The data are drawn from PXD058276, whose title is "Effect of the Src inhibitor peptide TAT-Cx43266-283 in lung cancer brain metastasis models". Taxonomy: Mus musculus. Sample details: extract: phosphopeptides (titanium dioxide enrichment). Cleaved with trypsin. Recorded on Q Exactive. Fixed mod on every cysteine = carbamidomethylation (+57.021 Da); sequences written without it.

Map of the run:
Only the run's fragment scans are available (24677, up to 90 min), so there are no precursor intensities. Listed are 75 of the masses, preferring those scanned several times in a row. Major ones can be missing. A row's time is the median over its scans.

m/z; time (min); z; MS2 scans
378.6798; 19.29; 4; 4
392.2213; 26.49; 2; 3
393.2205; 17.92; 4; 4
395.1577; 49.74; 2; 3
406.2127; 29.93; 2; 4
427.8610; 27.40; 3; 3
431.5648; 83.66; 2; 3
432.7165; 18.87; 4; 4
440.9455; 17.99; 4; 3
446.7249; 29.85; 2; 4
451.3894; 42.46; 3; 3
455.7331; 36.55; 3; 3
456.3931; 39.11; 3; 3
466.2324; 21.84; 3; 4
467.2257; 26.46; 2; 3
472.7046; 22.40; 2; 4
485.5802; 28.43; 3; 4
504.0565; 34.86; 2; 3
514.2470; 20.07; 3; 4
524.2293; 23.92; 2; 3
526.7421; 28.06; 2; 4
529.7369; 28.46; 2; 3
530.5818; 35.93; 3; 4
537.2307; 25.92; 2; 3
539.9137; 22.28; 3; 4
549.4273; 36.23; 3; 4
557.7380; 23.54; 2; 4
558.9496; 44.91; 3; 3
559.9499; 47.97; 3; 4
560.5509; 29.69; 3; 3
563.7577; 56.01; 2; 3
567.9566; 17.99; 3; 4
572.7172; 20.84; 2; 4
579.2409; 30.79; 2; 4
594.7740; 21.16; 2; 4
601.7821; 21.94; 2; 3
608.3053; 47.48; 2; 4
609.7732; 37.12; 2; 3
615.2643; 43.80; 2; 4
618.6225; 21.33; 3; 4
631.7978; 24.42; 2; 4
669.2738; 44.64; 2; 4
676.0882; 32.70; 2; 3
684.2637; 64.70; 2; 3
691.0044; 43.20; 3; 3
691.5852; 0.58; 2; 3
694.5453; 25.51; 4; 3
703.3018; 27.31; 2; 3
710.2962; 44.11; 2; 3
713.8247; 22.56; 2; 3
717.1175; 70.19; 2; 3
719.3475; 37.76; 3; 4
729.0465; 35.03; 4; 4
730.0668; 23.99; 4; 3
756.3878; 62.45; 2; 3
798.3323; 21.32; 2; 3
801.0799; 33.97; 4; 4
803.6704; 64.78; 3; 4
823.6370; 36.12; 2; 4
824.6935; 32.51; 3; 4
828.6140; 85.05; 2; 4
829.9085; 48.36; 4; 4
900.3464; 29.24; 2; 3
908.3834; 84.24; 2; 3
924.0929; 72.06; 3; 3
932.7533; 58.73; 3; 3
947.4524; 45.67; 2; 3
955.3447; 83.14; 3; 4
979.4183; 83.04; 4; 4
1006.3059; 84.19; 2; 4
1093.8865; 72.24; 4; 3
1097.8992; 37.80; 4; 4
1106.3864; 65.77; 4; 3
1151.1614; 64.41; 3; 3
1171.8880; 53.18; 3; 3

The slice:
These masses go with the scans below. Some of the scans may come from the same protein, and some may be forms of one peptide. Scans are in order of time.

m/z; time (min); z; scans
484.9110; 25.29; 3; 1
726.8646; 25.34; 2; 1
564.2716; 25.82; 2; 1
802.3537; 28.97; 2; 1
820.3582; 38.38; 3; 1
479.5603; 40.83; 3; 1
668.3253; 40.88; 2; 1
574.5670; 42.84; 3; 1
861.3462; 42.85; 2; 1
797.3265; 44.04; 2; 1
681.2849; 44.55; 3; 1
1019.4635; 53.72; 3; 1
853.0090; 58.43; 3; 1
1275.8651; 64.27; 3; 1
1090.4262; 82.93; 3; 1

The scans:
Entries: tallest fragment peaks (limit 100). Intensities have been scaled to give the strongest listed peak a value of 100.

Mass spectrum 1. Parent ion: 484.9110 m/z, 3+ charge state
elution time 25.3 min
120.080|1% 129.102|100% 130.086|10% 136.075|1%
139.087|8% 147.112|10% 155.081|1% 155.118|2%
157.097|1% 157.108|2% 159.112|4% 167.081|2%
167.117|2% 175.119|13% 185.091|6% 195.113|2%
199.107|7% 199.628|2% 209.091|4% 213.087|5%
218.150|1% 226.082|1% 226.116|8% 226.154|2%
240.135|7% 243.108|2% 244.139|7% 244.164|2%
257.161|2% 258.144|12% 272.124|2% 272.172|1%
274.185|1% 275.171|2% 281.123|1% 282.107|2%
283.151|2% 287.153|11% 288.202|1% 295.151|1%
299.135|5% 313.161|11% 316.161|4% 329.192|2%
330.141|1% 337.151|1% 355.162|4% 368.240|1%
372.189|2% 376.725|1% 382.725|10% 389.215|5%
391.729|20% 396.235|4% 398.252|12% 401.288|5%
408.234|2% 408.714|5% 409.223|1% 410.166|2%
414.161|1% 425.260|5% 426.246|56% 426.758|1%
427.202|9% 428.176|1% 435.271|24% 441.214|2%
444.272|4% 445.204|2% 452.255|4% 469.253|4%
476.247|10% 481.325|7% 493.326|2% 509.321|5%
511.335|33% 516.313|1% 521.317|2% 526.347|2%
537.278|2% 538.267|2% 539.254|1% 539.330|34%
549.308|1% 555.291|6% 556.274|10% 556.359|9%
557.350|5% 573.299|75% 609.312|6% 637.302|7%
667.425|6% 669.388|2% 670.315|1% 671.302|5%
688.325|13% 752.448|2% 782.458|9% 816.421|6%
Match: RSS(+79.97)IIKDPSNQK
Confidence in the match: 90%
Lower-ranked matches: RS(+79.97)SIIKDPSNQK, probability 10%
Localization is not certain.
What each peak is (top candidate): 129.102: y(1)-H2O | 130.086: y(1)-NH3 | 147.112: y(1) | 157.097: int. PS-CO | 167.081: int. PS-H2O | 185.091: int. PS | 195.113: y(3)(2+) | 213.087: int. DP | 243.108: int. NQ | 244.139: b(2) | 257.161: y(2)-H2O | 258.144: y(2)-NH3 | 275.171: y(2) | 281.123: int. PSN-H2O | 287.153: y(5)(2+) | 299.135: int. PSN | 313.161: b(3)-H3PO4 | 330.141: int. SNQ | 372.189: y(3)-NH3 | 389.215: y(3) | 391.729: b(7)-H3PO4(2+) | 408.714: y(7)(2+) | 414.161: int. DPSN | 426.246: b(4)-H3PO4 | 452.255: precursor-H3PO4(3+) | 476.247: y(4) | 539.330: b(5)-H3PO4 | 555.291: y(5)-H2O | 556.274: y(5)-NH3 | 573.299: y(5) | 609.312: a(5) | 637.302: b(5) | 667.425: b(6)-H3PO4 | 670.315: y(6)-H2O | 671.302: y(6)-NH3 | 688.325: y(6) | 782.458: b(7)-H3PO4 | 816.421: y(7)

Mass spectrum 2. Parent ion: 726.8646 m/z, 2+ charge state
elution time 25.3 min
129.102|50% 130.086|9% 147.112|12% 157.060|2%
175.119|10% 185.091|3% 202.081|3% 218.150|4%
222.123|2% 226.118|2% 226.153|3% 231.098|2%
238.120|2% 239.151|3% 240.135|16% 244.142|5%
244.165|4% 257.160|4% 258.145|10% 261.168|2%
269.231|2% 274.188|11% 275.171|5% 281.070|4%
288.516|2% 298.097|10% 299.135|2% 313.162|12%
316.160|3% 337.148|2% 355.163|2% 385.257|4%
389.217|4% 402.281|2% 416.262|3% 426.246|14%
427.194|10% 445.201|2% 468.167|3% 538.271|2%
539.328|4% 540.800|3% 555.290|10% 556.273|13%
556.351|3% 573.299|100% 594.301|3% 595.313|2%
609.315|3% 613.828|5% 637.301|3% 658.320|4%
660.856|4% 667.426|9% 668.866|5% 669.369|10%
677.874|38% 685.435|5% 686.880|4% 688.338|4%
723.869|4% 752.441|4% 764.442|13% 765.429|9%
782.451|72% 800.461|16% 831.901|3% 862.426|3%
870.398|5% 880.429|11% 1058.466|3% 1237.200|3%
Same neutral mass as scan 1, in a different charge state and at about the same time. Shared peaks include scan 1's b(2), b(5), y(1), y(2), y(3), y(5) and y(6).
Match: RSS(+79.97)IIKDPSNQK
Confidence in the match: 90%
Lower-ranked matches: RS(+79.97)SIIKDPSNQK, probability 5%
Localization is not certain.
What each peak is (top candidate): 129.102: y(1)-H2O | 130.086: y(1)-NH3 | 147.112: y(1) | 185.091: int. PS | 202.081: int. SN | 244.142: b(2) | 257.160: y(2)-H2O | 258.145: y(2)-NH3 | 275.171: y(2) | 299.135: int. PSN | 313.162: b(3)-H3PO4 | 389.217: y(3) | 426.246: b(4)-H3PO4 | 427.194: int. PSNQ | 539.328: b(5)-H3PO4 | 540.800: b(10)-H3PO4(2+) | 555.290: y(5)-H2O | 556.273: y(5)-NH3 | 573.299: y(5) | 609.315: a(5) | 637.301: b(5) | 667.426: b(6)-H3PO4 | 677.874: precursor-H3PO4(2+) | 688.338: y(6) | 782.451: b(7)-H3PO4 | 862.426: b(7)-H2O | 880.429: b(7)

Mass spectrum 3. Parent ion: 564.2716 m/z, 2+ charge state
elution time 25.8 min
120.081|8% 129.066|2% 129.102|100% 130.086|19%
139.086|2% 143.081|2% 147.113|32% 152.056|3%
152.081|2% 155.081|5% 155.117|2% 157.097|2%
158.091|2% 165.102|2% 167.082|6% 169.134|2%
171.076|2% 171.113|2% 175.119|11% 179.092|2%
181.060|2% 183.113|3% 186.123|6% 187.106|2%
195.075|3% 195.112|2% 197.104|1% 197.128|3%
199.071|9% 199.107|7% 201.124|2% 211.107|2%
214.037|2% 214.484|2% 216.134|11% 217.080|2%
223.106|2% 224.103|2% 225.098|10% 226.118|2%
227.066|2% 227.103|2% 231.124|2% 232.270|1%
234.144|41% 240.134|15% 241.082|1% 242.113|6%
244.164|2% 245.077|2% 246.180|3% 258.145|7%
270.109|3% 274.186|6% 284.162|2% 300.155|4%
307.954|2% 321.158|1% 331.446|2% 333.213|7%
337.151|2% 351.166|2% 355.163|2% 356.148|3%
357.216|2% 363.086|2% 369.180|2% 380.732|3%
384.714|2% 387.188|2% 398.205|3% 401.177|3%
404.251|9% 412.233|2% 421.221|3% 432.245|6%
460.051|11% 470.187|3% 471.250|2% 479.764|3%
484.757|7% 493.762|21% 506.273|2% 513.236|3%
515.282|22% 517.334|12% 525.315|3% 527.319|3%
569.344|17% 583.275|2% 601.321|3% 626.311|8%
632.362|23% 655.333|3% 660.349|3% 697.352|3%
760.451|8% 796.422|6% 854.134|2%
Match: AS(+79.97)EKDIAVSK
Confidence in the match: 99%
Lower-ranked matches: nothing close
What each peak is: 129.102: y(1)-H2O | 130.086: y(1)-NH3 | 147.113: y(1) | 216.134: y(2)-H2O | 234.144: y(2) | 240.134: int. AVS-H2O | 258.145: int. AVS | 270.109: b(3)-H3PO4 | 300.155: int. DIA | 333.213: y(3) | 380.732: y(7)(2+) | 398.205: b(4)-H3PO4 | 404.251: y(4) | 479.764: y(9)-H3PO4(2+) | 515.282: precursor-H3PO4(2+) | 517.334: y(5) | 626.311: b(6)-H3PO4 | 632.362: y(6) | 697.352: b(7)-H3PO4 | 760.451: y(7) | 796.422: b(8)-H3PO4

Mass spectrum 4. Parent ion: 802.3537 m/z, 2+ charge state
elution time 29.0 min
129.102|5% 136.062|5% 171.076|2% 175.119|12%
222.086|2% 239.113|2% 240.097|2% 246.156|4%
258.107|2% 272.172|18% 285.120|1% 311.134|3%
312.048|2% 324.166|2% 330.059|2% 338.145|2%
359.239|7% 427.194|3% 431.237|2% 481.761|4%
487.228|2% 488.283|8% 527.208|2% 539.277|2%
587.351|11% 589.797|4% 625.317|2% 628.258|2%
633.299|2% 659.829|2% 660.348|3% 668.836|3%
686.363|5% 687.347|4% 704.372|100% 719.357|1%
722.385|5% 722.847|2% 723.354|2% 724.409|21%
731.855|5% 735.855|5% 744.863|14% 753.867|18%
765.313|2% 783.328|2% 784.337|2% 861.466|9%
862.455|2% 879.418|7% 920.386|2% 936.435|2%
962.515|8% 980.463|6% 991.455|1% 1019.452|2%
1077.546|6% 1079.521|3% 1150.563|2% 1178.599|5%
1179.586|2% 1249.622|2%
Match: S(+79.97)QSAAVTPSSSTSSAR
Confidence in the match: 70%
Lower-ranked matches: SQS(+79.97)AAVTPSSSTSSAR, probability 20%
Localization is not certain.
What each peak is (top candidate): 175.119: y(1) | 246.156: y(2) | 285.120: b(3)-H3PO4 | 427.194: b(5)-H3PO4 | 879.418: y(9) | 980.463: y(10) | 1079.521: y(11) | 1150.563: y(12)

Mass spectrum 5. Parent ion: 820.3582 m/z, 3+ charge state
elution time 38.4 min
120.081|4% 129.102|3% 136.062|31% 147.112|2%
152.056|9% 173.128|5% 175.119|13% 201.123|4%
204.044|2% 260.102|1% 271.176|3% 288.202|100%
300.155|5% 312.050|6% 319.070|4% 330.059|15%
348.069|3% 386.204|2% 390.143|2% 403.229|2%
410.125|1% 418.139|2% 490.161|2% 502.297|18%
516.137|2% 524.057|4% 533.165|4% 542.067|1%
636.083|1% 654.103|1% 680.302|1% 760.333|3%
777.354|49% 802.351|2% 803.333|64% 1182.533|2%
Match: unidentified

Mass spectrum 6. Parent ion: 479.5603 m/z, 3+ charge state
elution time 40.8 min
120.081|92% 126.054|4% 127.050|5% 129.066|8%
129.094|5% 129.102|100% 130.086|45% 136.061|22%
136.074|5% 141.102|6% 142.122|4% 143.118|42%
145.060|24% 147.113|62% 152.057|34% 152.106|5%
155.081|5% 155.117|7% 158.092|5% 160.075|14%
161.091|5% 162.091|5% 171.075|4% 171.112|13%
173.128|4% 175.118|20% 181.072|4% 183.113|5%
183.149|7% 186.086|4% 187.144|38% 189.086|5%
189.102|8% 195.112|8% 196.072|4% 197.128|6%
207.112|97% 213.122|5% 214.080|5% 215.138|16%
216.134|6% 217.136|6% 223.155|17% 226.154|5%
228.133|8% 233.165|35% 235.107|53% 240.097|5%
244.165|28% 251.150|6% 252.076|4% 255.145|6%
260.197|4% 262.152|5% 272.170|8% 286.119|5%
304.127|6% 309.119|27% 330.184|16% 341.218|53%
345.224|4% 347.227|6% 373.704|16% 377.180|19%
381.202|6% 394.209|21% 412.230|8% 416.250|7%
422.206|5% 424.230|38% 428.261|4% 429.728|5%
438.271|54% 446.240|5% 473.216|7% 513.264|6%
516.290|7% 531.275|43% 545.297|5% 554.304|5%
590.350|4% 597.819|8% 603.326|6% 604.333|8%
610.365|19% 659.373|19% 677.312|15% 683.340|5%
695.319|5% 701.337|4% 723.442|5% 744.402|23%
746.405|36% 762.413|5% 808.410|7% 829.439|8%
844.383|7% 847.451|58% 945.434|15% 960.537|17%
Match: GSSFLTSKDS(+79.97)SLK
Confidence in the match: 90%
Lower-ranked matches: GSSFLTSKDSS(+79.97)LK, probability 5%
Localization is not certain.
What each peak is (top candidate): 120.081: imm F | 127.050: b(2)-H2O | 129.102: y(1)-H2O | 130.086: y(1)-NH3 | 145.060: b(2) | 147.113: y(1) | 214.080: b(3)-H2O | 260.197: y(2) | 330.184: y(6)-H3PO4(2+) | 347.227: y(3) | 373.704: y(7)-H3PO4(2+) | 416.250: y(4)-H3PO4 | 424.230: y(8)-H3PO4(2+) | 473.216: y(8)(2+) | 531.275: y(5)-H3PO4 | 554.304: y(10)-H3PO4(2+) | 597.819: y(11)-H3PO4(2+) | 659.373: y(6)-H3PO4 | 746.405: y(7)-H3PO4 | 808.410: b(8) | 844.383: y(7) | 847.451: y(8)-H3PO4 | 945.434: y(8) | 960.537: y(9)-H3PO4

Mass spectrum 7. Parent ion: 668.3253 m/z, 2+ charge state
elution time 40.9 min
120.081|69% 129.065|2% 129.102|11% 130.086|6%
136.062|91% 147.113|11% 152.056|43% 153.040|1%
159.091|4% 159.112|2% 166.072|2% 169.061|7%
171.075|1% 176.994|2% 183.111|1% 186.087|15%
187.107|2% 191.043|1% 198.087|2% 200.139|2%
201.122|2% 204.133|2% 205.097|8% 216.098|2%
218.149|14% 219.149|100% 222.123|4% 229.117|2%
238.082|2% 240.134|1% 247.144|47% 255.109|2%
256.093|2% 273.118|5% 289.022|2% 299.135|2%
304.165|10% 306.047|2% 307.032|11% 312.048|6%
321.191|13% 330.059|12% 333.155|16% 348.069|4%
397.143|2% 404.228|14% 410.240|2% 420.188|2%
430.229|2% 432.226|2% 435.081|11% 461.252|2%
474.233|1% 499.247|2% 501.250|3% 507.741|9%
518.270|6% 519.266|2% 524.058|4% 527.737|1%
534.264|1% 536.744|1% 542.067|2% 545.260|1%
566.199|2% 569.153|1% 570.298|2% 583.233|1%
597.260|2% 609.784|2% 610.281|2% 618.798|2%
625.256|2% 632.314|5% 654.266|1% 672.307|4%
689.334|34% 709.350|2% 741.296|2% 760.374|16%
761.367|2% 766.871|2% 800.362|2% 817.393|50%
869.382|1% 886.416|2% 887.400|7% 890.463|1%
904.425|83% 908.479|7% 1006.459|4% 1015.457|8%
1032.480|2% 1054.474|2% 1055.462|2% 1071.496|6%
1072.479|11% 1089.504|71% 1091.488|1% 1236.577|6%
Match: FGNLSTY(+79.97)LRGK
Confidence in the match: 90%
Lower-ranked matches: nothing close
What each peak is: 120.081: imm F | 129.102: y(1)-H2O | 130.086: y(1)-NH3 | 147.113: y(1) | 187.107: y(2)-NH3 | 204.133: y(2) | 205.097: b(2) | 404.228: a(4) | 432.226: b(4) | 501.250: b(5)-H2O | 800.362: y(6)-NH3 | 817.393: y(6) | 886.416: y(7)-H2O | 887.400: y(7)-NH3 | 904.425: y(7)

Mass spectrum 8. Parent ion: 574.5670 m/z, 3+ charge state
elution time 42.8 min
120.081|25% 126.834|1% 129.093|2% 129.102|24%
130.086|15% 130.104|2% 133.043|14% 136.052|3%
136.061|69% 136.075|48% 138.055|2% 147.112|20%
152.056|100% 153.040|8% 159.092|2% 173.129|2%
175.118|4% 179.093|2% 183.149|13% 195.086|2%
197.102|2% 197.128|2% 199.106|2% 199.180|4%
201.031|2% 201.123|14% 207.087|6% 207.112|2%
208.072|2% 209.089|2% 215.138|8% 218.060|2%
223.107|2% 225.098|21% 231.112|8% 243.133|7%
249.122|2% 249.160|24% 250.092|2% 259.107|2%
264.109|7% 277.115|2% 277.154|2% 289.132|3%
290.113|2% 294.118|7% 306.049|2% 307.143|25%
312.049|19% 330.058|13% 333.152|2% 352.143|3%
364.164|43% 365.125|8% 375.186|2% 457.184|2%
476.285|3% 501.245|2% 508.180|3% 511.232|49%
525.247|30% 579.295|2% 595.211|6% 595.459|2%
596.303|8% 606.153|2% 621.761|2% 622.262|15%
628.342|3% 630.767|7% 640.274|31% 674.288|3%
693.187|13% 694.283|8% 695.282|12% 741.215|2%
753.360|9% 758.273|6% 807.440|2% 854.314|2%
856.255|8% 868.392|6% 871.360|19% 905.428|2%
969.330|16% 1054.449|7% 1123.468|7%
Match: IYSHS(+79.97)GEDIEFGCK
Confidence in the match: 98%
Lower-ranked matches: nothing close
What each peak is: 120.081: imm F | 129.102: y(1)-H2O | 130.086: y(1)-NH3 | 130.104: y(1)-H2O iso1 | 133.043: imm C(cam) | 136.075: imm Y | 147.112: y(1) | 197.102: int. SH-CO | 207.087: int. SH-H2O | 215.138: int. IE-CO | 218.060: int. GC | 225.098: int. SH | 243.133: int. IE | 249.160: a(2) | 277.154: b(2) | 289.132: y(2)-H2O | 290.113: y(2)-NH3 | 307.143: y(2) | 364.164: y(3) | 365.125: int. FGC | 501.245: b(4) | 511.232: y(4) | 622.262: y(5)-H2O | 630.767: y(11)-H3PO4(2+) | 640.274: y(5) | 674.288: y(12)-H3PO4(2+) | 753.360: y(6) | 854.314: b(7) | 868.392: y(7) | 871.360: b(8)-H3PO4 | 969.330: b(8) | 1054.449: y(9) | 1123.468: y(10)-H3PO4

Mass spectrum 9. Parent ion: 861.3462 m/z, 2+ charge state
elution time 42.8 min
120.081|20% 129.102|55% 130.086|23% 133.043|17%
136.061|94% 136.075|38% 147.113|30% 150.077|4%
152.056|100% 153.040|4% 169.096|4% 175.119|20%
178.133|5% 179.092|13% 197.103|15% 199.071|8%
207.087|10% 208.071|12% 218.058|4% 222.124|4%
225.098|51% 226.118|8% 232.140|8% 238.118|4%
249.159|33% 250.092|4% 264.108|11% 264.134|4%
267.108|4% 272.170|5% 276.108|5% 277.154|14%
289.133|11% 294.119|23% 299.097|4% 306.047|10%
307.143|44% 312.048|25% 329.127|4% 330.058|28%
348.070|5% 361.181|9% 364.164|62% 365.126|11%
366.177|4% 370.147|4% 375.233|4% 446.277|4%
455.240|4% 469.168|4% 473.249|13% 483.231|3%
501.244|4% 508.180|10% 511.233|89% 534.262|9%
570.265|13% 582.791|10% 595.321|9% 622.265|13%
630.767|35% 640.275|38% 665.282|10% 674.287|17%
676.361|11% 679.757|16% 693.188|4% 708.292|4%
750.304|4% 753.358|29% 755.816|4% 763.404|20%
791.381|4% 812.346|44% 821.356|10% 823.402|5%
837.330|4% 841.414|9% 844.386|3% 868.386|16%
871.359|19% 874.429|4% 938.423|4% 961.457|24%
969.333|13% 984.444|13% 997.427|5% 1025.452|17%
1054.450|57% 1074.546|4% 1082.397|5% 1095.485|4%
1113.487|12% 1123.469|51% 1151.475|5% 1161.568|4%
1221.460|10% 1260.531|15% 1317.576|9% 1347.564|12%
Same neutral mass as scan 8, at another charge and at about the same time. Recurring here: scan 8's y(1), y(2), y(3), y(4), y(5), y(6), y(7) and y(9).
Match: IYSHS(+79.97)GEDIEFGCK
Confidence in the match: 99%
Lower-ranked matches: nothing close
What each peak is: 120.081: imm F | 129.102: y(1)-H2O | 130.086: y(1)-NH3 | 133.043: imm C(cam) | 136.075: imm Y | 147.113: y(1) | 197.103: int. SH-CO | 207.087: int. SH-H2O | 218.058: int. GC | 225.098: int. SH | 249.159: a(2) | 277.154: b(2) | 289.133: y(2)-H2O | 307.143: y(2) | 364.164: y(3) | 365.126: int. FGC | 473.249: a(4) | 483.231: b(4)-H2O | 501.244: b(4) | 511.233: y(4) | 570.265: b(5)-H3PO4 | 622.265: y(5)-H2O | 630.767: y(11)-H3PO4(2+) | 640.275: y(5) | 674.287: y(12)-H3PO4(2+) | 753.358: y(6) | 755.816: y(13)-H3PO4(2+) | 868.386: y(7) | 871.359: b(8)-H3PO4 | 969.333: b(8) | 984.444: b(9)-H3PO4 | 997.427: y(8) | 1054.450: y(9) | 1113.487: b(10)-H3PO4 | 1123.469: y(10)-H3PO4 | 1317.576: b(12)-H3PO4 | 1347.564: y(12)-H3PO4

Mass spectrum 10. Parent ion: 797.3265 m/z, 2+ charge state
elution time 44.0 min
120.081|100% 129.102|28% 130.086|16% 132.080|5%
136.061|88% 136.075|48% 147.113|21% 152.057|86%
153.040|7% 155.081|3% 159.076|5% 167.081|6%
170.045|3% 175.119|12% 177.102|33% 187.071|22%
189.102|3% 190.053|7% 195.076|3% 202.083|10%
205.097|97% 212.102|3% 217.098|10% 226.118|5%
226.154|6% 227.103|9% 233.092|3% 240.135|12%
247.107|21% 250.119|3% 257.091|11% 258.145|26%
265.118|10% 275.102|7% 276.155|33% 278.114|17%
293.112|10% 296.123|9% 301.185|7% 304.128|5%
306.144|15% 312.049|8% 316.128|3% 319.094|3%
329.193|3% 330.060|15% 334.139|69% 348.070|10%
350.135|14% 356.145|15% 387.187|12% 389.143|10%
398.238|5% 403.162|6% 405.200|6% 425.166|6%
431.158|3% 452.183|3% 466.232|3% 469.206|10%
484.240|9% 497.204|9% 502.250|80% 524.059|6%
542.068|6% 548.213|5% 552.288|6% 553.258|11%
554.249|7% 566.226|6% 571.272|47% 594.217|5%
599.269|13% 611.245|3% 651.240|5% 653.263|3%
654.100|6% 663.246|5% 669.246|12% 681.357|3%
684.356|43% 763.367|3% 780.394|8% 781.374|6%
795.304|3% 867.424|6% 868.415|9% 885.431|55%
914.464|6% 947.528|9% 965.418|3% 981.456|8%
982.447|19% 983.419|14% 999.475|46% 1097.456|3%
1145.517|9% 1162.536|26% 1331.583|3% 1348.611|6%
Match: FGEYNSNIS(+79.97)PEEK
Confidence in the match: 99%
Lower-ranked matches: nothing close
What each peak is: 120.081: imm F | 129.102: y(1)-H2O | 130.086: y(1)-NH3 | 136.075: imm Y | 147.113: y(1) | 159.076: int. GE-CO | 177.102: a(2) | 187.071: int. GE | 202.083: int. NS | 205.097: b(2) | 227.103: int. PE | 250.119: int. YN-CO | 258.145: y(2)-H2O | 265.118: int. EY-CO | 275.102: int. EY-H2O | 276.155: y(2) | 278.114: int. YN | 293.112: int. EY | 306.144: a(3) | 316.128: b(3)-H2O | 334.139: b(3) | 350.135: int. GEY | 356.145: int. PEE | 387.187: y(3)-H2O | 405.200: y(3) | 469.206: a(4) | 484.240: y(4)-H2O | 497.204: b(4) | 502.250: y(4) | 571.272: y(5)-H3PO4 | 594.217: b(5)-NH3 | 611.245: b(5) | 651.240: y(5)-H2O | 669.246: y(5) | 684.356: y(6)-H3PO4 | 885.431: y(8)-H3PO4 | 999.475: y(9)-H3PO4 | 1097.456: y(9) | 1162.536: y(10)-H3PO4 | 1348.611: y(12)-H3PO4

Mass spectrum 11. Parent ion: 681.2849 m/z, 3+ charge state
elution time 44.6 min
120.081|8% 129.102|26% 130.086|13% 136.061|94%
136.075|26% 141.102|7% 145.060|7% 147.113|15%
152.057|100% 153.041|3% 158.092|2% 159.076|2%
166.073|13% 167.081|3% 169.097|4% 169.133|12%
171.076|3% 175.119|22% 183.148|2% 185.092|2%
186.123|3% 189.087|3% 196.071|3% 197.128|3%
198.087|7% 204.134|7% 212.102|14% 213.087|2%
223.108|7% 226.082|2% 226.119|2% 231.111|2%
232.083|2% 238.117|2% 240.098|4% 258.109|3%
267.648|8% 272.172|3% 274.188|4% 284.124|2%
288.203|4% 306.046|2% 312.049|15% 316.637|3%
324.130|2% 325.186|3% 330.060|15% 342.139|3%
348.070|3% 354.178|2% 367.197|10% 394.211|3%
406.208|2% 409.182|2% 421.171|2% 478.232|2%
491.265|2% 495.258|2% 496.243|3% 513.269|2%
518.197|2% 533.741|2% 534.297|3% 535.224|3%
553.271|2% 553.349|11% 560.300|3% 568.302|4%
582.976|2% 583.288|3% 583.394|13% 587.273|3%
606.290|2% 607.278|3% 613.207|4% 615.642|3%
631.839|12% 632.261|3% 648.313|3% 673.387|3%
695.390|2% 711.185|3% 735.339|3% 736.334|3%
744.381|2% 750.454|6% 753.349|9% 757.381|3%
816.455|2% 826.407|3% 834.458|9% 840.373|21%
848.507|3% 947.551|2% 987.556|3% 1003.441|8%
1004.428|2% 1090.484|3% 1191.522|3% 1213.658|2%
Match: GSSQPNLS(+79.97)TSYSEQEYGK
Confidence in the match: 55%
Lower-ranked matches: GSS(+79.97)QPNLSTSYSEQEYGK, probability 40%
Localization is not certain.
What each peak is (top candidate): 129.102: y(1)-H2O | 130.086: y(1)-NH3 | 136.075: imm Y | 145.060: b(2) | 147.113: y(1) | 186.123: y(2)-H2O | 204.134: y(2) | 342.139: b(4)-H2O | 367.197: y(3) | 478.232: y(4)-H2O | 496.243: y(4) | 606.290: y(5)-H2O | 607.278: y(5)-NH3 | 735.339: y(6)-H2O | 753.349: y(6) | 840.373: y(7) | 1003.441: y(8) | 1090.484: y(9) | 1191.522: y(10)

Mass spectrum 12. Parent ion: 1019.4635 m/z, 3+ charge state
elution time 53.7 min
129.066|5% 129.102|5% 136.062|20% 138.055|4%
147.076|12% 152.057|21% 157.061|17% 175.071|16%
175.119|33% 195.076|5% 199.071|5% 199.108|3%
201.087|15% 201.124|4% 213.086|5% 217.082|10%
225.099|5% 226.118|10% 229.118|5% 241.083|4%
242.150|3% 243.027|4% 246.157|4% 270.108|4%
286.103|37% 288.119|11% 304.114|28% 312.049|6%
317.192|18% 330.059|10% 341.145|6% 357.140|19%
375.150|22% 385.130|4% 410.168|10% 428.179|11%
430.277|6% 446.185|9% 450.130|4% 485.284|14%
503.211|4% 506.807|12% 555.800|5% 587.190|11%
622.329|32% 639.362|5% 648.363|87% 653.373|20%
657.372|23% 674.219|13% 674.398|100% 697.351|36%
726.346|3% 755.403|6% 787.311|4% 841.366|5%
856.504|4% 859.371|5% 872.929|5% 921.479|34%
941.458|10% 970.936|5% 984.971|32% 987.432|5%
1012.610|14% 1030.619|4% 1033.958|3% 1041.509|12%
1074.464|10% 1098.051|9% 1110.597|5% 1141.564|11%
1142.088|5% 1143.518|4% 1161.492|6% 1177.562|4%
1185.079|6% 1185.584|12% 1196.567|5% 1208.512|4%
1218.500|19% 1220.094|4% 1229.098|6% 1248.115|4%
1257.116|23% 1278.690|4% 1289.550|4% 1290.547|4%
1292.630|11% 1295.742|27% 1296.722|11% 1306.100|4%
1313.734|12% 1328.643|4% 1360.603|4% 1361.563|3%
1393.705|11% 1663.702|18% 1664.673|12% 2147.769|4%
Match: SSEAAGSSSLISHCSSDPADRLS(+79.97)PFLAAR
Confidence in the match: 99%
Lower-ranked matches: nothing close
What each peak is: 129.066: int. AG | 147.076: a(2) | 157.061: b(2)-H2O | 175.071: b(2) | 175.119: y(1) | 199.071: int. SE-H2O | 201.087: int. EA | 201.124: int. SL | 213.086: int. DP | 217.082: int. SE | 225.099: int. SH | 246.157: y(2) | 270.108: int. SEA-H2O | 286.103: b(3)-H2O | 288.119: int. SEA | 304.114: b(3) | 317.192: y(3) | 357.140: b(4)-H2O | 375.150: b(4) | 385.130: int. SHC | 428.179: b(5)-H2O | 430.277: y(4) | 446.185: b(5) | 450.130: int. CSSD | 503.211: b(6) | 506.807: y(9)-H3PO4(2+) | 555.800: y(9)(2+) | 648.363: y(12)-H3PO4(2+) | 657.372: y(6)-NH3 | 674.398: y(6) | 697.351: y(12)(2+) | 856.504: y(8)-H3PO4 | 859.371: b(10)-H2O | 872.929: y(16)-H3PO4(2+) | 941.458: y(17)-H3PO4(2+) | 984.971: y(18)-H3PO4(2+) | 1012.610: y(9)-H3PO4 | 1033.958: y(18)(2+) | 1041.509: y(19)-H3PO4(2+) | 1098.051: y(20)-H3PO4(2+) | 1110.597: y(9) | 1141.564: y(21)-H3PO4(2+) | 1185.079: y(22)-H3PO4(2+) | 1185.584: y(22)-H3PO4(2+) iso1 | 1196.567: b(13)-H2O | 1257.116: y(24)-H3PO4(2+) | 1292.630: y(25)-H3PO4(2+) | 1306.100: y(24)(2+) | 1393.705: y(12) | 1663.702: b(17)

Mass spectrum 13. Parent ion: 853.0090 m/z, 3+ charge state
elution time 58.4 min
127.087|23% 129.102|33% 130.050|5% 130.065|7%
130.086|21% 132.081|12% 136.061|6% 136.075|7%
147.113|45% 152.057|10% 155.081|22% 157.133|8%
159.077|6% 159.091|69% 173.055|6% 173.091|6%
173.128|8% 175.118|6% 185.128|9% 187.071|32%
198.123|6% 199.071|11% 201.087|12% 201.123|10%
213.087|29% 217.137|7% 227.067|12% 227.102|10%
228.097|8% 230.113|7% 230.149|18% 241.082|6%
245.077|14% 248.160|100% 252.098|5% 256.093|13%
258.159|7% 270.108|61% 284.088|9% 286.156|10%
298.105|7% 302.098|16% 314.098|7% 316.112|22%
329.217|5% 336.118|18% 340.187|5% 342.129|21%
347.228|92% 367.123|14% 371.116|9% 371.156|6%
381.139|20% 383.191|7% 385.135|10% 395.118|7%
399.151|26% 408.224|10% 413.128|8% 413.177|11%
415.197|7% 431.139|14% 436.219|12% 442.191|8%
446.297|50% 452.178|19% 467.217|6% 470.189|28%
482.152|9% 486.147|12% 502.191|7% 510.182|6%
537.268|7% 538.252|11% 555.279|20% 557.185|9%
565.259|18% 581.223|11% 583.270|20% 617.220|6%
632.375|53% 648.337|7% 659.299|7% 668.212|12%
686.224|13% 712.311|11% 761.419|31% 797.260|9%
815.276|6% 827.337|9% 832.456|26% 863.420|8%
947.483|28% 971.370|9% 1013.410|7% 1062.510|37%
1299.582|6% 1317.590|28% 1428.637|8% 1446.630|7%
Match: GPDEAIEDGEEGS(+79.97)EDDAEWVVTK
Confidence in the match: 99%
Lower-ranked matches: nothing close
What each peak is: 127.087: a(2) | 129.102: y(1)-H2O | 130.086: y(1)-NH3 | 147.113: y(1) | 155.081: b(2) | 157.133: int. AI-CO | 159.077: int. GE-CO | 159.091: imm W | 173.055: int. DG | 173.091: int. EA-CO | 173.128: int. VT-CO | 185.128: int. AI | 187.071: int. GE | 201.087: int. EA | 201.123: int. VT | 213.087: int. PD | 227.067: int. DE-H2O | 230.149: y(2)-H2O | 245.077: int. DE | 248.160: y(2) | 252.098: b(3)-H2O | 258.159: int. WV-CO | 270.108: b(3) | 284.088: int. EDG-H2O | 286.156: int. WV | 298.105: int. DEA-H2O | 302.098: int. EDG | 316.112: int. DEA | 329.217: y(3)-H2O | 342.129: int. PDE | 347.228: y(3) | 371.156: a(4) | 381.139: b(4)-H2O | 399.151: b(4) | 415.197: int. EWV | 431.139: int. EDGE | 442.191: a(5) | 446.297: y(4) | 452.178: b(5)-H2O | 470.189: b(5) | 502.191: int. DAEW | 555.279: a(6) | 565.259: b(6)-H2O | 583.270: b(6) | 632.375: y(5) | 659.299: y(12)-H3PO4(2+) | 712.311: b(7) | 761.419: y(6) | 827.337: b(8) | 832.456: y(7) | 947.483: y(8) | 1013.410: b(10) | 1062.510: y(9) | 1317.590: y(12)-H3PO4 | 1446.630: y(13)-H3PO4

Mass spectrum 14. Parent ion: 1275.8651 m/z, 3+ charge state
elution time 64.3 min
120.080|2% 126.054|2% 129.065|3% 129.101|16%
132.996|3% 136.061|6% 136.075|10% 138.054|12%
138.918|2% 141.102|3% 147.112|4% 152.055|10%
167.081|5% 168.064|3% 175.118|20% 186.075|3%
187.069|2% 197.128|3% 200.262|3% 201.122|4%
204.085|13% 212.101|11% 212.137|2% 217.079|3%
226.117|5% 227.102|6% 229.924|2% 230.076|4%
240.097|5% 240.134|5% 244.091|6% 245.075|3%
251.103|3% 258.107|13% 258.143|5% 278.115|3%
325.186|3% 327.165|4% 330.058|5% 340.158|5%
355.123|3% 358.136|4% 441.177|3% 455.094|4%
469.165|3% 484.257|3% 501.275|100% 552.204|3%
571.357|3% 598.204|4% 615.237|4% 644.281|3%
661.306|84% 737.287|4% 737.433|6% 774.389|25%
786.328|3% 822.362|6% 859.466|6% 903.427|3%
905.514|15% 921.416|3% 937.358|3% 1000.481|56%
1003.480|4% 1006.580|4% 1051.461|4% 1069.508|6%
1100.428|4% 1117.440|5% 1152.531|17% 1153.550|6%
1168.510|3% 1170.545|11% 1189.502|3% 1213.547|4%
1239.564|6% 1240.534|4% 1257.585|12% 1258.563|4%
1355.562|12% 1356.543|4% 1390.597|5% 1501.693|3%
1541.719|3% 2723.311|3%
Match: GAEQDNPNQYSWGENYAASSGLMSTS(+79.97)PELCPTQR
Confidence in the match: 90%
Lower-ranked matches: nothing close
What each peak is: 129.065: b(2) | 136.075: imm Y | 175.118: y(1) | 187.069: int. GE | 212.101: int. NP | 227.102: int. PE | 230.076: int. DN | 240.097: b(3)-H2O | 240.134: int. SGL-H2O | 244.091: int. QD | 251.103: int. YS | 258.107: b(3) | 258.143: int. SGL | 327.165: int. PTQ | 340.158: int. PNQ | 358.136: int. QDN | 501.275: y(4) | 598.204: b(6)-NH3 | 615.237: b(6) | 644.281: y(5)-NH3 | 661.306: y(5) | 774.389: y(6) | 903.427: y(7) | 937.358: b(9)-NH3 | 1000.481: y(8) | 1069.508: y(9)-H3PO4 | 1100.428: b(10)-NH3 | 1117.440: b(10) | 1170.545: y(10)-H3PO4 | 1257.585: y(11)-H3PO4 | 1355.562: y(11)

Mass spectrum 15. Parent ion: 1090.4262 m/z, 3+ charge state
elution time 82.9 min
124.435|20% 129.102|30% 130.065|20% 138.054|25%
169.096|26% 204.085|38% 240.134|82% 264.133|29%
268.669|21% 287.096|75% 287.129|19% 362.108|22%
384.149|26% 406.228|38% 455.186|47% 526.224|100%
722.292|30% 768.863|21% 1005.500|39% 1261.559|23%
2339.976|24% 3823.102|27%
Match: unassigned

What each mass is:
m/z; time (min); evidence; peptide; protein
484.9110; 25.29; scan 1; RSS(+79.97)IIKDPSNQK (site uncertain); Plcl1
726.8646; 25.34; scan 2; RSS(+79.97)IIKDPSNQK (site uncertain); Plcl1
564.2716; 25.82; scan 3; AS(+79.97)EKDIAVSK; Nup153
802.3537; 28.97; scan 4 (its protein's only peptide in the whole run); S(+79.97)QSAAVTPSSSTSSAR (site uncertain); Adrm1 (rests on one peptide)
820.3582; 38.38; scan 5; unknown; -
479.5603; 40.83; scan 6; GSSFLTSKDS(+79.97)SLK (site uncertain); Dmxl1
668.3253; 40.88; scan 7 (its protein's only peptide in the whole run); FGNLSTY(+79.97)LRGK; Kdr (rests on one peptide)
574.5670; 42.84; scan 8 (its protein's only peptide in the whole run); IYSHS(+79.97)GEDIEFGCK; Cfh (rests on one peptide)
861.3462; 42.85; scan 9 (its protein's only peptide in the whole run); IYSHS(+79.97)GEDIEFGCK; Cfh (rests on one peptide)
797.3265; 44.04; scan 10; FGEYNSNIS(+79.97)PEEK; Nop14
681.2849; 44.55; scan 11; GSSQPNLS(+79.97)TSYSEQEYGK (site uncertain); Epn2
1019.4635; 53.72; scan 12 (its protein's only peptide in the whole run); SSEAAGSSSLISHCSSDPADRLS(+79.97)PFLAAR; Tbc1d24 (rests on one peptide)
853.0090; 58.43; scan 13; GPDEAIEDGEEGS(+79.97)EDDAEWVVTK; Ehd2
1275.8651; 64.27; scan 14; GAEQDNPNQYSWGENYAASSGLMSTS(+79.97)PELCPTQR; Pank4
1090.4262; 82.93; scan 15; unknown; -